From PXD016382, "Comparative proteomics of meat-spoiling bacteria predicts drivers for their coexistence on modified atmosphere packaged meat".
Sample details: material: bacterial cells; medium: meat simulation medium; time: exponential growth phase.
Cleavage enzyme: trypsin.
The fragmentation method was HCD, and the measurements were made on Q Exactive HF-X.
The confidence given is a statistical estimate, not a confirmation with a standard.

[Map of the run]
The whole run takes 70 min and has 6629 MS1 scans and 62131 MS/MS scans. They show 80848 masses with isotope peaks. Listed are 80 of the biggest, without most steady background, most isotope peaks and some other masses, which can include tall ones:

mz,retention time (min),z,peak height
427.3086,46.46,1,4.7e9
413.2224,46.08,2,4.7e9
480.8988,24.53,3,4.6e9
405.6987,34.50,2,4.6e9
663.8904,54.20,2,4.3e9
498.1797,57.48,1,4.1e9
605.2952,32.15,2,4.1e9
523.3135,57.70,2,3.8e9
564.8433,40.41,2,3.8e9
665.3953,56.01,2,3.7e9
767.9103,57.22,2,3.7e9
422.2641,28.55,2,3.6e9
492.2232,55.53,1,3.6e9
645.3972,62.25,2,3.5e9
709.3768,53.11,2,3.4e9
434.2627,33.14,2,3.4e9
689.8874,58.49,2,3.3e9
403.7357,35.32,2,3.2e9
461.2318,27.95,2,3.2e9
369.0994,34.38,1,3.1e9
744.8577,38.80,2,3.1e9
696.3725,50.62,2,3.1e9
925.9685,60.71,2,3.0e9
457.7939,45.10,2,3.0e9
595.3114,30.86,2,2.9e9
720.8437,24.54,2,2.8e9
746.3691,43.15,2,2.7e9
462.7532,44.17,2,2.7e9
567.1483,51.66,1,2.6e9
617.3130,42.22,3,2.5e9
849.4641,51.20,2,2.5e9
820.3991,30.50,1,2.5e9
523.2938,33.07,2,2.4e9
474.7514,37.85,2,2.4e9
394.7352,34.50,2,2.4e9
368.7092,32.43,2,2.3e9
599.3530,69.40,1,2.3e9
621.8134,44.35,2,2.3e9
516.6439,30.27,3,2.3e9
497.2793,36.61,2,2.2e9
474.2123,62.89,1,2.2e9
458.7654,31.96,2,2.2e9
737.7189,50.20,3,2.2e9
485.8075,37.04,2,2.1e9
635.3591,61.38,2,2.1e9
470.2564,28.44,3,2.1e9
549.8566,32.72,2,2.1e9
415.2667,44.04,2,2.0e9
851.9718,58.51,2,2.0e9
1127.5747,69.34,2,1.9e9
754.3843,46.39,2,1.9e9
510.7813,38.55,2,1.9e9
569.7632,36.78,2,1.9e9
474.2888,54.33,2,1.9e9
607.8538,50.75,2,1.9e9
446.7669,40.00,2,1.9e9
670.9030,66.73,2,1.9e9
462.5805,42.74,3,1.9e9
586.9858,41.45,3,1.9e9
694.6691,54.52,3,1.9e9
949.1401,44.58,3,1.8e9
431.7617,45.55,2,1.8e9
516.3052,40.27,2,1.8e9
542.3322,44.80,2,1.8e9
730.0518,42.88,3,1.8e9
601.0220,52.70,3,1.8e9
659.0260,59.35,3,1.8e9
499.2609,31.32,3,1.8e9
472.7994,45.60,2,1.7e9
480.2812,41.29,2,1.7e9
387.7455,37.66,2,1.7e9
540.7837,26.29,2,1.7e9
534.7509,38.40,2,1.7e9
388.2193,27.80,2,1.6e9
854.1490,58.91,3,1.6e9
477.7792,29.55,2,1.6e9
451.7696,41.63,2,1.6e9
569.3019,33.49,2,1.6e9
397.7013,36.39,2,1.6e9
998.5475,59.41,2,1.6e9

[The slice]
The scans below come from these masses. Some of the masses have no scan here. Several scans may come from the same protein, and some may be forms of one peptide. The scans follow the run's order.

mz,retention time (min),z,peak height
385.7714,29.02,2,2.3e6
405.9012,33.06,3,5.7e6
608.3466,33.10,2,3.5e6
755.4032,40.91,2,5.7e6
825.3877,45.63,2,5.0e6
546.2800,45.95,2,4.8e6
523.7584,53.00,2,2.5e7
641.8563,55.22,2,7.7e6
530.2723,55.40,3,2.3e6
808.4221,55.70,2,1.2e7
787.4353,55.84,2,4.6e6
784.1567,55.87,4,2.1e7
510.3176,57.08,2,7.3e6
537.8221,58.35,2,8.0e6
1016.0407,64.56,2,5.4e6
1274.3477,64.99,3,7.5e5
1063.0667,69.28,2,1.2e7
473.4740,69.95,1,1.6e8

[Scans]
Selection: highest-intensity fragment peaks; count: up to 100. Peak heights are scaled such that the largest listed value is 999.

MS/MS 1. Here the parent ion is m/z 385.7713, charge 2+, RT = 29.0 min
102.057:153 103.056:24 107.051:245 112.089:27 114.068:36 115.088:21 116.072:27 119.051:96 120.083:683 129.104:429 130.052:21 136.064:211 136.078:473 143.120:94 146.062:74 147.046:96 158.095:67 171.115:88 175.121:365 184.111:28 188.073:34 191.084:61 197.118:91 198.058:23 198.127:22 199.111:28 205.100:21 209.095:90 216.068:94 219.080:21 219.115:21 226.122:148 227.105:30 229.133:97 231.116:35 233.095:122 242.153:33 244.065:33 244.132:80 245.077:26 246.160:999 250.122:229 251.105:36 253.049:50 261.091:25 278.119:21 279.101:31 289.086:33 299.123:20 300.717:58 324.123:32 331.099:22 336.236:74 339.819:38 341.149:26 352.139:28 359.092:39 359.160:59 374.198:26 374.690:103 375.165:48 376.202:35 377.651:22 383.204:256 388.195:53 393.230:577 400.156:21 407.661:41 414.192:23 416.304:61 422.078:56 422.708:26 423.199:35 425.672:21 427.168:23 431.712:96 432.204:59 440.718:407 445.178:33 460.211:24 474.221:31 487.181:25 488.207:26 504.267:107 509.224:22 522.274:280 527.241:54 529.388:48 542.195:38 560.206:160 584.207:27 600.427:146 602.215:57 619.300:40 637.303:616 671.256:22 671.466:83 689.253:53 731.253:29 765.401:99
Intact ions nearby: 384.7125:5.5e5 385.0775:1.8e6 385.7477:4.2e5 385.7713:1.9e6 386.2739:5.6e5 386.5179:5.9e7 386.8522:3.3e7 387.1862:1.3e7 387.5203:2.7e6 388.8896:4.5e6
Assignment: VAAILKR 0.90
Peak annotations: 112.089 R-NH3 immonium, 143.120 a2, 158.095 y1-NH3, 171.115 b2, 175.121 y1, 242.153 b3, 300.717 y5++, 336.236 y6++, 416.304 y3, 529.388 y4, 600.427 y5, 671.466 y6
Further peaks fit a co-eluting peptide: NYDKDEFAR (3+, m/z 386.52): 246.160 y2, 278.119 b2, 393.230 y3, 522.274 y4, 637.303 y5, 765.401 y6

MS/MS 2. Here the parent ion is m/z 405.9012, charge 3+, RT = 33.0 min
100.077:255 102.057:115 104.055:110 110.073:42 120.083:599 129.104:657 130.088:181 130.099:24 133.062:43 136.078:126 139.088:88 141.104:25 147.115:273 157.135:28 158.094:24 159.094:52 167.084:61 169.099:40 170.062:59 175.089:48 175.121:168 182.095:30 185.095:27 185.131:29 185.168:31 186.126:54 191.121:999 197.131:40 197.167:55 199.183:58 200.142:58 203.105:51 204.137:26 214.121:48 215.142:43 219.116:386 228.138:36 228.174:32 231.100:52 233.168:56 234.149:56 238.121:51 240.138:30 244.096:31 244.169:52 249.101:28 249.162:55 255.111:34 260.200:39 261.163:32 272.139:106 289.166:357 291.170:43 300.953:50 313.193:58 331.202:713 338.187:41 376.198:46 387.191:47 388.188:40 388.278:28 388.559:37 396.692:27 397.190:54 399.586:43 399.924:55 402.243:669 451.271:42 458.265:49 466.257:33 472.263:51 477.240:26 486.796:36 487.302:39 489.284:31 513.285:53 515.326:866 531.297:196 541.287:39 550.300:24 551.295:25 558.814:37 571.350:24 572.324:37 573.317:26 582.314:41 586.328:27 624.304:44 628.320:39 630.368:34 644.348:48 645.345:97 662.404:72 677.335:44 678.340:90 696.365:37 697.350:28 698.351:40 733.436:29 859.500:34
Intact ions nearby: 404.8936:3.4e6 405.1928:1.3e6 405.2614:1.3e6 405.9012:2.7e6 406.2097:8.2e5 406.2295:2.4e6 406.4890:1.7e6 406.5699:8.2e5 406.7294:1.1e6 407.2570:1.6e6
Assignment: VKTELNELNR 0.99
Peak annotations: 102.057 E immonium, 158.094 y1-NH3, 175.121 y1, 228.174 b2, 272.139 y2-NH3, 289.166 y2, 458.265 b4, 513.285 y4-H2O, 531.297 y4, 550.300 y9-NH3++, 558.814 y9++, 571.350 b5, 628.320 y5-NH3, 645.345 y5

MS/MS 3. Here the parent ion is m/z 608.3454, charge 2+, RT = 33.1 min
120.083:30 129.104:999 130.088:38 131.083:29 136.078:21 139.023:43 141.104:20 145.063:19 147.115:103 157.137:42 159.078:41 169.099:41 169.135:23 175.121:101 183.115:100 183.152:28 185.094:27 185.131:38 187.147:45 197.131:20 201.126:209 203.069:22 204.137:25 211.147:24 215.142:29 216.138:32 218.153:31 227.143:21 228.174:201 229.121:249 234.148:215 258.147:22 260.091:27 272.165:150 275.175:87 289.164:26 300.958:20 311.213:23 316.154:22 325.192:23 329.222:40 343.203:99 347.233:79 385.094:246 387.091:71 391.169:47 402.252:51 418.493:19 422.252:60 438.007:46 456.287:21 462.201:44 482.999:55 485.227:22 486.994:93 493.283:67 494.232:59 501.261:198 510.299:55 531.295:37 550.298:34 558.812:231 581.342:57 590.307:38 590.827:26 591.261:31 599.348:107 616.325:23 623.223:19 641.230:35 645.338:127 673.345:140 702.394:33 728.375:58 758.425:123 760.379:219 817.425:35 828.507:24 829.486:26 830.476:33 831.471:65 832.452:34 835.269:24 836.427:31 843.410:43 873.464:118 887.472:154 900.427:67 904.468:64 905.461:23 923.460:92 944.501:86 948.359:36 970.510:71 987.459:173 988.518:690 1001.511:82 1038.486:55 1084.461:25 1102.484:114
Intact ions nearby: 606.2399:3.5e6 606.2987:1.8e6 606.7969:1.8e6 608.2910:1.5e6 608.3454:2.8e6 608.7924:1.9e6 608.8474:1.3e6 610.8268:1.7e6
The same neutral mass as scan 2, at another charge and at about the same time. Shared peaks include that scan's b2, y1, y2, y4, y5 and y9++.
Assignment: VKTELNELNR 0.99
Peak annotations: 175.121 y1, 211.147 b2-NH3, 228.174 b2, 289.164 y2, 311.213 b3-H2O, 329.222 b3, 343.203 b6++, 402.252 y3, 531.295 y4, 550.298 y9-NH3++, 558.812 y9++, 599.348 precursor-H2O++, 645.338 y5, 758.425 y6, 887.472 y7, 970.510 y8-H2O, 988.518 y8
Further peaks fit a co-eluting peptide: LDSGDM(ox)AYISK (2+, m/z 608.29): 147.115 y1, 229.121 b2, 234.148 y2, 316.154 b3, 347.233 y3, 510.299 y4, 728.375 y6, 900.427 y8, 987.459 y9, 1102.484 y10

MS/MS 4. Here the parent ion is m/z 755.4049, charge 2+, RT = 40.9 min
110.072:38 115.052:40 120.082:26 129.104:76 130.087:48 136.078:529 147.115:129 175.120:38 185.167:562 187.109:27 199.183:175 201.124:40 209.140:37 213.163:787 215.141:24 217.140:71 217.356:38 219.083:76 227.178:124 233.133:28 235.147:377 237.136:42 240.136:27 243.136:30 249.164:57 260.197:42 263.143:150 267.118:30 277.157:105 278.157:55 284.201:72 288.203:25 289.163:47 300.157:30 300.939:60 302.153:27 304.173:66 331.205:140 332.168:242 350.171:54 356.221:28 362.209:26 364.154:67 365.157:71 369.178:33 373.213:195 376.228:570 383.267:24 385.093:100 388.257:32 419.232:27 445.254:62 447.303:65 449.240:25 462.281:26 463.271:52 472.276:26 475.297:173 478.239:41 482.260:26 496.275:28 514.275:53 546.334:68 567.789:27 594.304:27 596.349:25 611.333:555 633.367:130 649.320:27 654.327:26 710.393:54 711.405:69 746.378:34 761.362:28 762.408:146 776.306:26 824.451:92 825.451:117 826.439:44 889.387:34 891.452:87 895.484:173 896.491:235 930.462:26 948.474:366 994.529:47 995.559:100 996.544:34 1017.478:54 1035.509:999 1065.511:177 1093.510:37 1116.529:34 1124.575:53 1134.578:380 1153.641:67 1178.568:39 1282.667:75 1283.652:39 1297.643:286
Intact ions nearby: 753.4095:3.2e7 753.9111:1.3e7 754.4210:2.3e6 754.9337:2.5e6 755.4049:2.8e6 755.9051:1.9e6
Assignment: VLYVSGEESASQIK 0.99
Peak annotations: 129.104 y1-H2O, 130.087 y1-NH3, 136.078 Y immonium, 147.115 y1, 185.167 a2, 187.109 internal VS, 213.163 b2, 235.147 internal YV-CO, 249.164 internal LY-CO, 260.197 y2, 263.143 internal YV, 277.157 internal LY, 376.228 b3, 388.257 y3, 447.303 a4, 475.297 b4, 546.334 y5, 567.789 y11++, 633.367 y6, 649.320 y12++, 762.408 y7, 891.452 y8, 930.462 y9-H2O, 948.474 y9, 1035.509 b10, 1134.578 y11, 1297.643 y12
Further peaks fit a co-eluting peptide: ILEGTVANVPPQGGR (2+, m/z 754.43): 175.120 y1, 227.178 b2, 289.163 y3, 356.221 b3, 611.333 y6, 824.451 y8, 895.484 y9

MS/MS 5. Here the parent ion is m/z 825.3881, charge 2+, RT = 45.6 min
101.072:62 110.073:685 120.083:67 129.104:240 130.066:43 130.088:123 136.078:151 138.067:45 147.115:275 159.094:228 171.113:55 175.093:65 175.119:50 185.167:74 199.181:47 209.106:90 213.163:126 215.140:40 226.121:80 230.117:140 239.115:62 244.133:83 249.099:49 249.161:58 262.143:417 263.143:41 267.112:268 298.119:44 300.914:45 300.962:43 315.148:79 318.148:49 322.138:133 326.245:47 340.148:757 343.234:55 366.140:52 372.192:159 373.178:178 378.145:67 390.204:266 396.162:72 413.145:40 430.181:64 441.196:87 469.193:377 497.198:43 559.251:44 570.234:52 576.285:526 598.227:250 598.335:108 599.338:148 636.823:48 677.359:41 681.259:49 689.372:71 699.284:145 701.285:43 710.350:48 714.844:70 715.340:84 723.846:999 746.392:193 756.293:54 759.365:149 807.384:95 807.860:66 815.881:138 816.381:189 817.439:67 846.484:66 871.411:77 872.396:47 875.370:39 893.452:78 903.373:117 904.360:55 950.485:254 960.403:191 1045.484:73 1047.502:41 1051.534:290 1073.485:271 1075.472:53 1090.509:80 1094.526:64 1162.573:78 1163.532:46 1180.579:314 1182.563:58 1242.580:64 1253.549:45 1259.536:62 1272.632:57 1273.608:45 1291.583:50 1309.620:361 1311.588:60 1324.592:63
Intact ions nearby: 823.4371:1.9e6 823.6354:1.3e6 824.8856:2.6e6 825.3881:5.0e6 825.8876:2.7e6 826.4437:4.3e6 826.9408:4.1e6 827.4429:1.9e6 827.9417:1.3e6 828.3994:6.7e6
Assignment: no peptide assigned

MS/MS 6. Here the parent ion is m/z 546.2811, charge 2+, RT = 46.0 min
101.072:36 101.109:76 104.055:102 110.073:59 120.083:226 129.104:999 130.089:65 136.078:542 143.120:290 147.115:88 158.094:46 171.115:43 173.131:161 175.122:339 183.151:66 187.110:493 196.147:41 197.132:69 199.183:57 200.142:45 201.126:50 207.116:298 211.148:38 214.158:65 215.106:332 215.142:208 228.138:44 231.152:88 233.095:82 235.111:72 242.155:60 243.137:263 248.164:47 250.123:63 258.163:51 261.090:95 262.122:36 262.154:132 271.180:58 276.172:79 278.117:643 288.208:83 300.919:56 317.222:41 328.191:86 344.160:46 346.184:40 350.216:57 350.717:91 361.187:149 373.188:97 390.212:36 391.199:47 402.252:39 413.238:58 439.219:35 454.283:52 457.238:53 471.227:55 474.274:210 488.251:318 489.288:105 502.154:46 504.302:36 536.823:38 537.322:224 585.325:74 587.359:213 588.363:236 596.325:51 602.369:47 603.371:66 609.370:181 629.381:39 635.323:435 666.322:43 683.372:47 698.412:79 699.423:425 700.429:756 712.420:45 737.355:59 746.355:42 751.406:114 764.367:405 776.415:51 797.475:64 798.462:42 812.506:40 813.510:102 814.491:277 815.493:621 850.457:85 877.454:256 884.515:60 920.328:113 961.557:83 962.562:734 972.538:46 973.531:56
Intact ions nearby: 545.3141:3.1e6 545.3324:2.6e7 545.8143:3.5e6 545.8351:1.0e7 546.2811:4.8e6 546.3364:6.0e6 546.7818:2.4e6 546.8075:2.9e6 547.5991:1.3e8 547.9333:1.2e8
Assignment: DVIEFPESR 0.99
Peak annotations: 120.083 F immonium, 158.094 y1-NH3, 175.122 y1, 187.110 a2, 215.106 b2, 262.154 y2, 328.191 b3, 373.188 y3-H2O, 391.199 y3, 457.238 b4, 471.227 y4-NH3, 488.251 y4, 635.323 y5, 746.355 y6-H2O, 764.367 y6, 877.454 y7
Further peaks fit a co-eluting peptide: KFNLLIGER (2+, m/z 545.33): 276.172 b2, 361.187 y3, 474.274 y4, 587.359 y5, 814.491 y7, 961.557 y8

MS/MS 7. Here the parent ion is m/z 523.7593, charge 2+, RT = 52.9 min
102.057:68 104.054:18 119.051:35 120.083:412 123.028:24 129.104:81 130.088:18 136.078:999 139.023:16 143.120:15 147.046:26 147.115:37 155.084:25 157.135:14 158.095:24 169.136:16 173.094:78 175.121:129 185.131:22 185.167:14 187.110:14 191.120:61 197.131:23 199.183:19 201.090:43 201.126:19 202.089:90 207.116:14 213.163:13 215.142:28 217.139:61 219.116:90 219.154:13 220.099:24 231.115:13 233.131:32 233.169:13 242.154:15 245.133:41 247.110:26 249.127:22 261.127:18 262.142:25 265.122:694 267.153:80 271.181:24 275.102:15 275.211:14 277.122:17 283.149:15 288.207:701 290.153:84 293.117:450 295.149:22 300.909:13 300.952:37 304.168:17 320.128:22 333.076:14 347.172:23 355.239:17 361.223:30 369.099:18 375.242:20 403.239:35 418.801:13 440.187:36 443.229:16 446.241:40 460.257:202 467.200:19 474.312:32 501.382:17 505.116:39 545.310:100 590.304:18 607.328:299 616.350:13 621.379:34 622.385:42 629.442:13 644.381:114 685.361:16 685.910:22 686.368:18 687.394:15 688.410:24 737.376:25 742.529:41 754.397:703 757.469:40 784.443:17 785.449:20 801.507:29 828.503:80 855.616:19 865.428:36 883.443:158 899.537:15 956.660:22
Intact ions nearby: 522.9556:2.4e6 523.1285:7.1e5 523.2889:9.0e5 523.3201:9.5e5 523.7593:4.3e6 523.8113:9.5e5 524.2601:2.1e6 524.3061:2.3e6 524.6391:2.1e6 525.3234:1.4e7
Assignment: YEFFGDLR 0.99
Peak annotations: 102.057 E immonium, 120.083 F immonium, 136.078 Y immonium, 158.095 y1-NH3, 175.121 y1, 249.127 internal EF-CO, 265.122 a2, 267.153 internal FF-CO, 271.181 y2-NH3, 277.122 internal EF, 288.207 y2, 293.117 b2, 295.149 internal FF, 304.168 y5++, 320.128 internal FGD, 403.239 y3, 440.187 b3, 443.229 y4-NH3, 460.257 y4, 467.200 internal FFGD, 590.304 y5-NH3, 607.328 y5, 737.376 y6-NH3, 754.397 y6, 865.428 y7-H2O, 883.443 y7
Further peaks fit a co-eluting peptide: FAALVVVGDR (2+, m/z 523.81): 219.116 b2, 290.153 b3, 347.172 y3, 446.241 y4, 545.310 y5, 644.381 y6, 757.469 b8, 828.503 y8, 899.537 y9

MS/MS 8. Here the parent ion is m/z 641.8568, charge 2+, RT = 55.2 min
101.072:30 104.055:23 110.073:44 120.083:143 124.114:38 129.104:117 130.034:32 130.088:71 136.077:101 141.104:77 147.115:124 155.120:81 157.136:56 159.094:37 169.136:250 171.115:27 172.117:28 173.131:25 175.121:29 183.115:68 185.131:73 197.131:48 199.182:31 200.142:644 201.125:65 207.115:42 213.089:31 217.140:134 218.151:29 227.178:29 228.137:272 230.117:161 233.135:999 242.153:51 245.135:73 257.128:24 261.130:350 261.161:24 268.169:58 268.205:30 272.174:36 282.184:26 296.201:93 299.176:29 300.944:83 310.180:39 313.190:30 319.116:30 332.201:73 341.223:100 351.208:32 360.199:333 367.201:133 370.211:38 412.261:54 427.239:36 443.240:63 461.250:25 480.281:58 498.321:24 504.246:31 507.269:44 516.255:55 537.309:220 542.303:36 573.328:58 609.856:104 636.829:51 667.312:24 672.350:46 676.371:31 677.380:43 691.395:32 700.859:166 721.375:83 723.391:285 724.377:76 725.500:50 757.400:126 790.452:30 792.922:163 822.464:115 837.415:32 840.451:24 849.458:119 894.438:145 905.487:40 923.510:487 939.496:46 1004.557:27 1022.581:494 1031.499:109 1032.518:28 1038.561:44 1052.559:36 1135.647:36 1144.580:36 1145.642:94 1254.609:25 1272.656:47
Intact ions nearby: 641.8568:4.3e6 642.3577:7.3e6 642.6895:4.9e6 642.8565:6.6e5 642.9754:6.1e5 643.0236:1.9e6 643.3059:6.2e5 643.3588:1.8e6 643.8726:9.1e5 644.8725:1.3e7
Assignment: M(ox)IVTVWGLGYK 0.99
Peak annotations: 104.055 M immonium, 129.104 y1-H2O, 130.088 y1-NH3, 136.077 Y immonium, 147.115 y1, 159.094 W immonium, 171.115 internal GL, 173.131 internal VT-CO, 183.115 internal VT-H2O, 197.131 b2-CH4SO, 201.125 internal VT, 228.137 internal GLG, 233.135 a2, 261.130 b2, 296.201 b3-CH4SO, 310.180 y2, 332.201 a3, 360.199 b3, 367.201 y3, 443.240 b4-H2O, 461.250 b4, 537.309 y5, 542.303 b5-H2O, 609.856 precursor-CH4SO++, 723.391 y6, 822.464 y7, 923.510 y8, 1022.581 y9

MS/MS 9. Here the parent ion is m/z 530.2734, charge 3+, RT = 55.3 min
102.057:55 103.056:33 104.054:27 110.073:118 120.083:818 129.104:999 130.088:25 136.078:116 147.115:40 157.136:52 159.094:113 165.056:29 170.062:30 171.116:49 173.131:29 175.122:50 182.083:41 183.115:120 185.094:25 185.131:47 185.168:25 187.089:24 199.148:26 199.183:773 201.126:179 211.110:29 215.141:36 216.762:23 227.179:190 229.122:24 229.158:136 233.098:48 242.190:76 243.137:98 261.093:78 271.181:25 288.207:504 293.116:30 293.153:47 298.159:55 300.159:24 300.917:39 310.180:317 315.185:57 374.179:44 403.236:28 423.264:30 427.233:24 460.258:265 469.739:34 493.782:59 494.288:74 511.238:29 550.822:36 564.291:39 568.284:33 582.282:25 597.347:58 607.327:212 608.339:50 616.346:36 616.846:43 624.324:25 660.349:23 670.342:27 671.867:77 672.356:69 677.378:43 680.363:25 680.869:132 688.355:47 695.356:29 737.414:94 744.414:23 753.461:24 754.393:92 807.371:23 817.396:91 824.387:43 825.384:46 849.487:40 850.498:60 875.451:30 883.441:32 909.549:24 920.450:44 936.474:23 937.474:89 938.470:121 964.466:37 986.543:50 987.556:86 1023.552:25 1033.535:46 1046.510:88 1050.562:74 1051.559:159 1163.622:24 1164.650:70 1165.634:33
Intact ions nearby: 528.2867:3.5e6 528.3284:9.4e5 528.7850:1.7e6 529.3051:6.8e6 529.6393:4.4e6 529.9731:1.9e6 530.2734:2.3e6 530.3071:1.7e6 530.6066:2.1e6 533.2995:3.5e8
Compared with scan 7, the neutral mass is about 542.29 Da heavier. Shared peaks include scan 7's y1, y2, y3, y4, y5, y6 and y7.
Assignment: EVWKYEFFGDLR 0.99
Peak annotations: 102.057 a1, 120.083 F immonium, 136.078 Y immonium, 159.094 W immonium, 175.122 y1, 201.126 a2, 211.110 b2-H2O, 229.122 b2, 271.181 y2-NH3, 288.207 y2, 403.236 y3, 460.258 y4, 568.284 internal KYEF, 607.327 y5, 688.355 b5-H2O, 754.393 y6, 817.396 b6-H2O, 883.441 y7, 964.466 b7-H2O, 1046.510 y8

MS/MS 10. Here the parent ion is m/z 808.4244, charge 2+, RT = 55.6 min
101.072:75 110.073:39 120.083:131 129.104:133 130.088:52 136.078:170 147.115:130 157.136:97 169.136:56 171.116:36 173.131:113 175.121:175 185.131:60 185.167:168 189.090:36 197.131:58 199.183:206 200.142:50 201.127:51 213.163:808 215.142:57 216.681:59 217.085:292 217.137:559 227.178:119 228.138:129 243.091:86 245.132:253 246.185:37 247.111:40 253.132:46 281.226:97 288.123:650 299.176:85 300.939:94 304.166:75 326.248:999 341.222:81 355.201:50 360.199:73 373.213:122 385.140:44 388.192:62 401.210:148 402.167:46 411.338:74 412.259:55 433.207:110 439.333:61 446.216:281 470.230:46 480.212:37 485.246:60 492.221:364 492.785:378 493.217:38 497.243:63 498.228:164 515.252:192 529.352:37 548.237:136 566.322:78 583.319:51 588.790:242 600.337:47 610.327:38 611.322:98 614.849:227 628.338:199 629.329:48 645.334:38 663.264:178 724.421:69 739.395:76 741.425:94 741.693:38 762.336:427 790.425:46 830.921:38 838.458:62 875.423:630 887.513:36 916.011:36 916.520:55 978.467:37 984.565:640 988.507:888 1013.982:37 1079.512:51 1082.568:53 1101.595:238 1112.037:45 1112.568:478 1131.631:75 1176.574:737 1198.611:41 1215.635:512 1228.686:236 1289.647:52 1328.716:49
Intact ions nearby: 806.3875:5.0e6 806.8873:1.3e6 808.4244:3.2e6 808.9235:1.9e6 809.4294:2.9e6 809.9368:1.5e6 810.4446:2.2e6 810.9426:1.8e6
Assignment: TDAINILIVDDEER 0.99
Peak annotations: 175.121 y1, 189.090 a2, 217.085 b2, 288.123 b3, 299.176 internal AIN, 304.166 y2, 326.248 internal LIV, 341.222 internal INI, 373.213 a4, 401.210 b4, 412.259 internal AINI, 433.207 y3, 439.333 internal ILIV, 497.243 b5-H2O, 498.228 b5-NH3, 515.252 b5, 548.237 y4, 610.327 b6-H2O, 628.338 b6, 663.264 y5, 741.425 b7, 762.336 y6, 875.423 y7, 988.507 y8, 1101.595 y9, 1198.611 y10-NH3, 1215.635 y10, 1328.716 y11

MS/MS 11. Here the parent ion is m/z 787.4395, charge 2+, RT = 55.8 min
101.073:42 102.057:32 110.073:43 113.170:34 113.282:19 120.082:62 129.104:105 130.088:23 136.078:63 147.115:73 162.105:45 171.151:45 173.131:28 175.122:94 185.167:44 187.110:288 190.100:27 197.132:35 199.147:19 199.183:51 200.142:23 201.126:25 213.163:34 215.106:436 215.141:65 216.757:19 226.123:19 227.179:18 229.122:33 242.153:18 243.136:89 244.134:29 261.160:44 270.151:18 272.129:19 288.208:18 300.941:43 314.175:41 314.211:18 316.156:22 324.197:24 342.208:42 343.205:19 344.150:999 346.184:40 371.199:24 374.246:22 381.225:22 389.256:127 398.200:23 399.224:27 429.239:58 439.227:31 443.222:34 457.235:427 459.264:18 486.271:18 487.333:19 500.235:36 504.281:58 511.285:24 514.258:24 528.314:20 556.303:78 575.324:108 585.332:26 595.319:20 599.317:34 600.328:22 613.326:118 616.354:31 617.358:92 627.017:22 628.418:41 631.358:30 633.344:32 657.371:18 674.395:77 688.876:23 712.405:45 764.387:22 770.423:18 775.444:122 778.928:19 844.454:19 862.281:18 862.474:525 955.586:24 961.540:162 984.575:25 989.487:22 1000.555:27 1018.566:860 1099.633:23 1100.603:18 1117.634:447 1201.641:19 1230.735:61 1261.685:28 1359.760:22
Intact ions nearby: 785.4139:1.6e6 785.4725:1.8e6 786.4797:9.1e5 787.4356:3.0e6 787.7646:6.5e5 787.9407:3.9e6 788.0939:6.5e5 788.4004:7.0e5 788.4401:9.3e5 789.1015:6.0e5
Assignment: DVEIVGVSTVADTIR 0.99
Peak annotations: 102.057 E immonium, 173.131 internal TV-CO, 175.122 y1, 185.167 internal IV-CO, 187.110 a2, 197.132 internal TI-H2O, 201.126 internal TV, 213.163 internal IV, 215.106 b2, 215.141 internal TI, 226.123 internal GVS-H2O, 229.122 internal VE, 243.136 internal EI, 244.134 internal GVS, 288.208 y2, 316.156 a3, 324.197 internal VEI-H2O, 342.208 internal VEI, 344.150 b3, 389.256 y3, 429.239 a4, 439.227 b4-H2O, 457.235 b4, 486.271 y4-H2O, 504.281 y4, 528.314 a5, 556.303 b5, 575.324 y5, 585.332 a6, 595.319 b6-H2O, 613.326 b6, 657.371 y6-NH3, 674.395 y6, 712.405 b7, 775.444 y7, 778.928 precursor-NH3++, 844.454 y8-H2O, 862.474 y8, 961.540 y9, 1000.555 y10-H2O, 1018.566 y10, 1099.633 y11-H2O, 1100.603 y11-NH3, 1117.634 y11, 1230.735 y12, 1359.760 y13

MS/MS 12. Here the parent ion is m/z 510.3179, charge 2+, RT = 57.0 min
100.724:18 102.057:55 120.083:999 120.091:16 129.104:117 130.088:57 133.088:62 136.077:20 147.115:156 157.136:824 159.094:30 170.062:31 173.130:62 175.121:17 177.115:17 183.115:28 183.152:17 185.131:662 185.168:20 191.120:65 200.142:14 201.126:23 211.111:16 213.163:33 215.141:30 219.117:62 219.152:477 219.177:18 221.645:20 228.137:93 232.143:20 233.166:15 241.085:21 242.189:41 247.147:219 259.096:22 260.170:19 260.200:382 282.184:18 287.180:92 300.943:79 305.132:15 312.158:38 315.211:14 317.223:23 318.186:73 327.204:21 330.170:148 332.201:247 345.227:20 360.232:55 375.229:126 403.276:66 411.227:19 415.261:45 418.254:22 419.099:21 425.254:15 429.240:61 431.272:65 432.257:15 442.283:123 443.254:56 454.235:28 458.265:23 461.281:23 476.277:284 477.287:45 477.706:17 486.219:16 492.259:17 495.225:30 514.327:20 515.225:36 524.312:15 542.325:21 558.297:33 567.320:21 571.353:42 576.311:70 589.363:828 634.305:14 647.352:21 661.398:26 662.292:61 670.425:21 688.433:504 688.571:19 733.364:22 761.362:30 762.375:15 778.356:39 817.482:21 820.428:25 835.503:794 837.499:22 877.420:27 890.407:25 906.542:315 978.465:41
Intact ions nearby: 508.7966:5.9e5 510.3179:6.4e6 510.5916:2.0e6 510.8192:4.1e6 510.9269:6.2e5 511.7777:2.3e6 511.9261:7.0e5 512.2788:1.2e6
Assignment: LAFVLTDLK 0.99
Peak annotations: 120.083 F immonium, 129.104 y1-H2O, 130.088 y1-NH3, 147.115 y1, 157.136 a2, 185.131 b2, 185.168 internal VL-CO, 191.120 internal AF-CO, 213.163 internal VL, 215.141 internal LT, 219.117 internal AF, 219.152 internal FV-CO, 242.189 y2-H2O, 247.147 internal FV, 260.200 y2, 312.158 internal LTD-H2O, 318.186 internal AFV, 330.170 internal LTD, 332.201 b3, 360.232 internal FVL, 375.229 y3, 403.276 a4, 418.254 y7++, 429.240 internal VLTD, 431.272 b4, 443.254 internal LTDL, 458.265 y4-H2O, 461.281 internal FVLT, 476.277 y4, 571.353 y5-H2O, 589.363 y5, 670.425 y6-H2O, 688.433 y6, 835.503 y7, 906.542 y8

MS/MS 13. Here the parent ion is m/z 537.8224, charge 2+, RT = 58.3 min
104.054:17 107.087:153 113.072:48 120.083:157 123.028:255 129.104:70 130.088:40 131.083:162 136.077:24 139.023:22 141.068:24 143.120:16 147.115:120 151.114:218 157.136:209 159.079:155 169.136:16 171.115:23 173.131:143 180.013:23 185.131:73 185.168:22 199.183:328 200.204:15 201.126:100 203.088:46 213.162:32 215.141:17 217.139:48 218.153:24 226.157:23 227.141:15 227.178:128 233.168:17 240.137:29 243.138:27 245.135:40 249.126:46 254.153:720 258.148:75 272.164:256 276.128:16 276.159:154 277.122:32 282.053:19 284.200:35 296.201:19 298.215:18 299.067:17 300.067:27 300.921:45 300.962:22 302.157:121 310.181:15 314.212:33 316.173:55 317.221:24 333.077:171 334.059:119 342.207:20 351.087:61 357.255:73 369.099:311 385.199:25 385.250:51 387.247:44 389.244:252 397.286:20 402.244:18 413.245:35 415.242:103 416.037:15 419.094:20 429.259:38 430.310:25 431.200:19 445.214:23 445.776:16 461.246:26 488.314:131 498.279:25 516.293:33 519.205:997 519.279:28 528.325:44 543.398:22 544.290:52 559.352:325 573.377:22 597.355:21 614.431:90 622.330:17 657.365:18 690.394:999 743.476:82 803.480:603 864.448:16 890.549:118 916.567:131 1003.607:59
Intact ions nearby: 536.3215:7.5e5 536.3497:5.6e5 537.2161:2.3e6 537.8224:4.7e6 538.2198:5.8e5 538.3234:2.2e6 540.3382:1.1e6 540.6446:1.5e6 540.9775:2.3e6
Assignment: ASLIMAVLEK 0.99
Peak annotations: 104.054 M immonium, 129.104 y1-H2O, 130.088 y1-NH3, 131.083 a2, 141.068 b2-H2O, 143.120 internal AV-CO, 147.115 y1, 159.079 b2, 171.115 internal AV, 173.131 internal SL-CO, 185.168 internal VL-CO, 199.183 internal LI-CO, 201.126 internal SL, 203.088 internal MA, 213.162 internal VL, 215.141 internal LE-CO, 217.139 internal IM-CO, 227.178 internal LI, 243.138 internal LE, 245.135 internal IM, 254.153 b3-H2O, 258.148 y2-H2O, 272.164 b3, 276.159 y2, 284.200 internal AVL, 296.201 internal SLI-H2O, 302.157 internal MAV, 314.212 internal SLI, 316.173 internal IMA, 342.207 internal VLE, 357.255 a4, 385.250 b4, 389.244 y3, 402.244 y7++, 413.245 internal AVLE, 415.242 internal IMAV, 429.259 internal LIMA, 488.314 y4, 498.279 b5-H2O, 516.293 b5, 559.352 y5, 690.394 y6, 803.480 y7, 916.567 y8, 1003.607 y9
Further peaks fit a co-eluting peptide: ALFEAILVAK (2+, m/z 537.84): 185.131 b2, 218.153 y2, 317.221 y3, 430.310 y4, 461.246 b4, 614.431 y6, 743.476 y7, 890.549 y8

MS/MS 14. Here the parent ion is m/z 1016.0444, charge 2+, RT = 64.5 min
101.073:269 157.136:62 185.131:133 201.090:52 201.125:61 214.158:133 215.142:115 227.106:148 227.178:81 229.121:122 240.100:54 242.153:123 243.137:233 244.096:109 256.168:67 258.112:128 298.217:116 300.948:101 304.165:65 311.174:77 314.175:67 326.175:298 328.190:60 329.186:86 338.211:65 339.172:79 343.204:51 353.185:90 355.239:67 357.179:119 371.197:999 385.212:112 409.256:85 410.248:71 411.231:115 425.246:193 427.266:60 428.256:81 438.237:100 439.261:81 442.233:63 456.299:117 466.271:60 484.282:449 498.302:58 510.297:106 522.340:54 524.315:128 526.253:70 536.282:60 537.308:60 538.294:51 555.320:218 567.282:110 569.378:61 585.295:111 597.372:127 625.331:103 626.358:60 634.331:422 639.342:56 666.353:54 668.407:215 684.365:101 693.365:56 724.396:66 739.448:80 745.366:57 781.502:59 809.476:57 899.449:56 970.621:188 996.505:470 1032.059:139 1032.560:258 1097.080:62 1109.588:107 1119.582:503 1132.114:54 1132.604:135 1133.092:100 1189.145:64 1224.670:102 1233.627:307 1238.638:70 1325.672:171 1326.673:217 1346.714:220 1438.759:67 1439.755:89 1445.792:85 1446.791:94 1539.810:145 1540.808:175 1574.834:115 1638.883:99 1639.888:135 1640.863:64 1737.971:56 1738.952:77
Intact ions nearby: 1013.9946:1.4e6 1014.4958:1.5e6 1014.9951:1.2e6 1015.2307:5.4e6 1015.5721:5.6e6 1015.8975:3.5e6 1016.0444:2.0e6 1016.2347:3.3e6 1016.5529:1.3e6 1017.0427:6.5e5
Assignment: EGGLVEVLNPSELFLEER via the M+1 peak 0.99
Peak annotations: 244.096 b3, 304.165 y2, 329.186 a4, 339.172 b4-H2O, 357.179 b4, 438.237 b5-H2O, 567.282 b6-H2O, 585.295 b6, 666.353 b7-H2O, 684.365 b7, 693.365 y5, 1119.582 y9, 1233.627 y10, 1346.714 y11, 1445.792 y12, 1446.791 y12 13C, 1574.834 y13

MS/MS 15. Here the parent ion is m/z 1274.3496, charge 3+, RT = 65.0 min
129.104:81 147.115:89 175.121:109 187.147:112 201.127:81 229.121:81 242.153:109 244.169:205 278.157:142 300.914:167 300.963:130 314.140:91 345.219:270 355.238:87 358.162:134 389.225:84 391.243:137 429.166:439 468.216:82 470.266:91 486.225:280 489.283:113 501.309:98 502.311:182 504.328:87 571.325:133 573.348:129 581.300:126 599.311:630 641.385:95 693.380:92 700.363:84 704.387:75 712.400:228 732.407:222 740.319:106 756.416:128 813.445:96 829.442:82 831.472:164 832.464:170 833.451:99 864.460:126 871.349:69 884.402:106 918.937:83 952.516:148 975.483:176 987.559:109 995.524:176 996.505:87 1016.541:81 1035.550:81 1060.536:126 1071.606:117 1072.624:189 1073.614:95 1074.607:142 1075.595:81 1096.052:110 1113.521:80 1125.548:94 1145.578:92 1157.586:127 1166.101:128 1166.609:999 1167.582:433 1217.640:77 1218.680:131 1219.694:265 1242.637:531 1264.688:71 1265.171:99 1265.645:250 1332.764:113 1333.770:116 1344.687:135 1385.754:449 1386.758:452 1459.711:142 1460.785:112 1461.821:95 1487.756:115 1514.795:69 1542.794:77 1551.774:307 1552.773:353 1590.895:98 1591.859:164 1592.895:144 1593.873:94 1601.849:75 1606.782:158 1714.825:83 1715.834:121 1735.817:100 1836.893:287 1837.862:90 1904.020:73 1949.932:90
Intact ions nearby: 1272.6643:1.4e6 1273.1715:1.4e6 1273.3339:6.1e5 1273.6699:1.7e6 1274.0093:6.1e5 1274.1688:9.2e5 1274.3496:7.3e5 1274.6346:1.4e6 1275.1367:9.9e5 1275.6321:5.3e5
Assignment: QTIEDLKPEYVIIDSIQTMSQPDVSGVVGSVSQVR via the M+3 peak 0.60 / QTIEDLKPEYVIIDSIQTMSQ(deam)PDVSGVVGSVSQVR via the M+2 peak 0.25
Either deamidation, or the instrument picked a heavier isotope.
Peak annotations (top candidate): 175.121 y1, 489.283 y4, 571.325 y5-NH3, 693.380 y14++, 700.363 b6, 732.407 y7, 813.445 y8-H2O, 829.442 b14++, 831.472 y8, 864.460 b15-NH3++, 987.559 y10, 1035.550 b18-NH3++, 1074.607 y11, 1217.640 b10, 1242.637 y24-H2O++, 1265.645 b22++, 1385.754 y14, 1386.758 y14 13C, 1606.782 b30-H2O++, 1714.825 y17-NH3, 1715.834 y17-NH3 13C

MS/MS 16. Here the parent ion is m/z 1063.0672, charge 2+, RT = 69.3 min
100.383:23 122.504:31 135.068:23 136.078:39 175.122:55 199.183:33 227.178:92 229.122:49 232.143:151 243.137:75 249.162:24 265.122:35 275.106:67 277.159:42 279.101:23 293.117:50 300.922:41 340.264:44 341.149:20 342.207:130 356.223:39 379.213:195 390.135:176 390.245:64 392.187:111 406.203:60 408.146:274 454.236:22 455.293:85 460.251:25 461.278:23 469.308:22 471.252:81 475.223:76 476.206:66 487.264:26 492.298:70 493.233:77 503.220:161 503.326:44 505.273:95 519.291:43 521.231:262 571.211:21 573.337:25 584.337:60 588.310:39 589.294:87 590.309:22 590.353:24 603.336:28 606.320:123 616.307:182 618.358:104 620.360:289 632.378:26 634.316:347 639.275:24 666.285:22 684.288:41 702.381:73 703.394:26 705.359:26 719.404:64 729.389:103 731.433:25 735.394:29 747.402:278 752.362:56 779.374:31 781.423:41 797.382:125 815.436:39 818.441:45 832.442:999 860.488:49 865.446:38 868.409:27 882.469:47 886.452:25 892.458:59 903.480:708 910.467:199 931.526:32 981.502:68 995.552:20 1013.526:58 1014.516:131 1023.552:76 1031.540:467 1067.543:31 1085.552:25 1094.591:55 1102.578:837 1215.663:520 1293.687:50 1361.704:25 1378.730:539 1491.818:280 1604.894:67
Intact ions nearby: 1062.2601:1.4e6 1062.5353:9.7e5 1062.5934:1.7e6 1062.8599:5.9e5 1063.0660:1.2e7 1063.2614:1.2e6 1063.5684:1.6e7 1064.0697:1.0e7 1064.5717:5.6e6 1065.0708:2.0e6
Assignment: EYDLLLYLAQAPDQIFGR 0.99
Peak annotations: 136.078 Y immonium, 175.122 y1, 199.183 internal LL-CO, 227.178 internal LL, 229.122 internal DL, 232.143 y2, 249.162 internal LY-CO, 265.122 a2, 275.106 b2-H2O, 277.159 internal LY, 279.101 internal YD, 293.117 b2, 340.264 internal LLL, 341.149 internal PDQ, 342.207 internal DLL, 379.213 y3, 390.135 b3-H2O, 390.245 internal LLY, 392.187 internal YDL, 408.146 b3, 454.236 internal PDQI, 455.293 internal DLLL, 492.298 y4, 493.233 a4, 503.220 b4-H2O, 503.326 internal LLLY, 505.273 internal YDLL, 521.231 b4, 603.336 y5-NH3, 606.320 a5, 616.307 b5-H2O, 620.360 y5, 634.316 b5, 719.404 a6, 729.389 b6-H2O, 735.394 y6, 747.402 b6, 832.442 y7, 882.469 a7, 886.452 y8-NH3, 892.458 b7-H2O, 903.480 y8, 910.467 b7, 995.552 a8, 1013.526 y9-H2O, 1014.516 y9-NH3, 1023.552 b8, 1031.540 y9, 1085.552 y10-NH3, 1094.591 b9, 1102.578 y10, 1215.663 y11, 1293.687 b11, 1361.704 y12-NH3, 1378.730 y12, 1491.818 y13, 1604.894 y14

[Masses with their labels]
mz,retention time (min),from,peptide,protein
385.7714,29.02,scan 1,VAAILKR,Response regulator transcription factor (A0AAW9JV89)
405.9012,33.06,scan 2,VKTELNELNR,radA
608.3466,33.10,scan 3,VKTELNELNR,radA
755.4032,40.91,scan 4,VLYVSGEESASQIK,radA
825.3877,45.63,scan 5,unknown,-
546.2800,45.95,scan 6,DVIEFPESR,proB
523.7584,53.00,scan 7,YEFFGDLR,Response regulator transcription factor (A0AAW9JV89)
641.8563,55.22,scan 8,M(ox)IVTVWGLGYK,Response regulator transcription factor (A0AAW9JV89)
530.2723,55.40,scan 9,EVWKYEFFGDLR,Response regulator transcription factor (A0AAW9JV89)
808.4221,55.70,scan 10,TDAINILIVDDEER,Response regulator transcription factor (A0AAW9JV89)
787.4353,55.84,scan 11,DVEIVGVSTVADTIR,radA
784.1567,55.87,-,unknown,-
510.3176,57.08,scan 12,LAFVLTDLK,proB
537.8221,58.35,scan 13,ASLIMAVLEK,radA
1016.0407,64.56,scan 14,EGGLVEVLNPSELFLEER via the M+1 peak,radA
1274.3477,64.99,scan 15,QTIEDLKPEYVIIDSIQTMSQPDVSGVVGSVSQVR via the M+3 peak (uncertain),radA
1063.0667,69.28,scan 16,EYDLLLYLAQAPDQIFGR,Response regulator transcription factor (A0AAW9JV89)
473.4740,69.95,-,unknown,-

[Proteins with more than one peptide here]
- Scans 1, 7, 8, 9, 10 and 16: 6 peptides of Response regulator transcription factor (RAK27_17465, A0AAW9JV89). These scans cover residues 3-16, 116-122, 164-181, 187-198 and 221-231 of its 240 residues.
- Scans 2, 3, 4, 11, 13, 14 and 15: 6 peptides of DNA repair protein RadA (radA, A0AAW9K5P1). These scans cover residues 72-81, 121-134, 160-194, 270-287, 334-343 and 438-452 of its 458 residues.
- Scans 6 and 12: 2 peptides of Glutamate 5-kinase (proB, A0AAW9JWM8). These scans cover residues 39-47 and 114-122 of its 272 residues.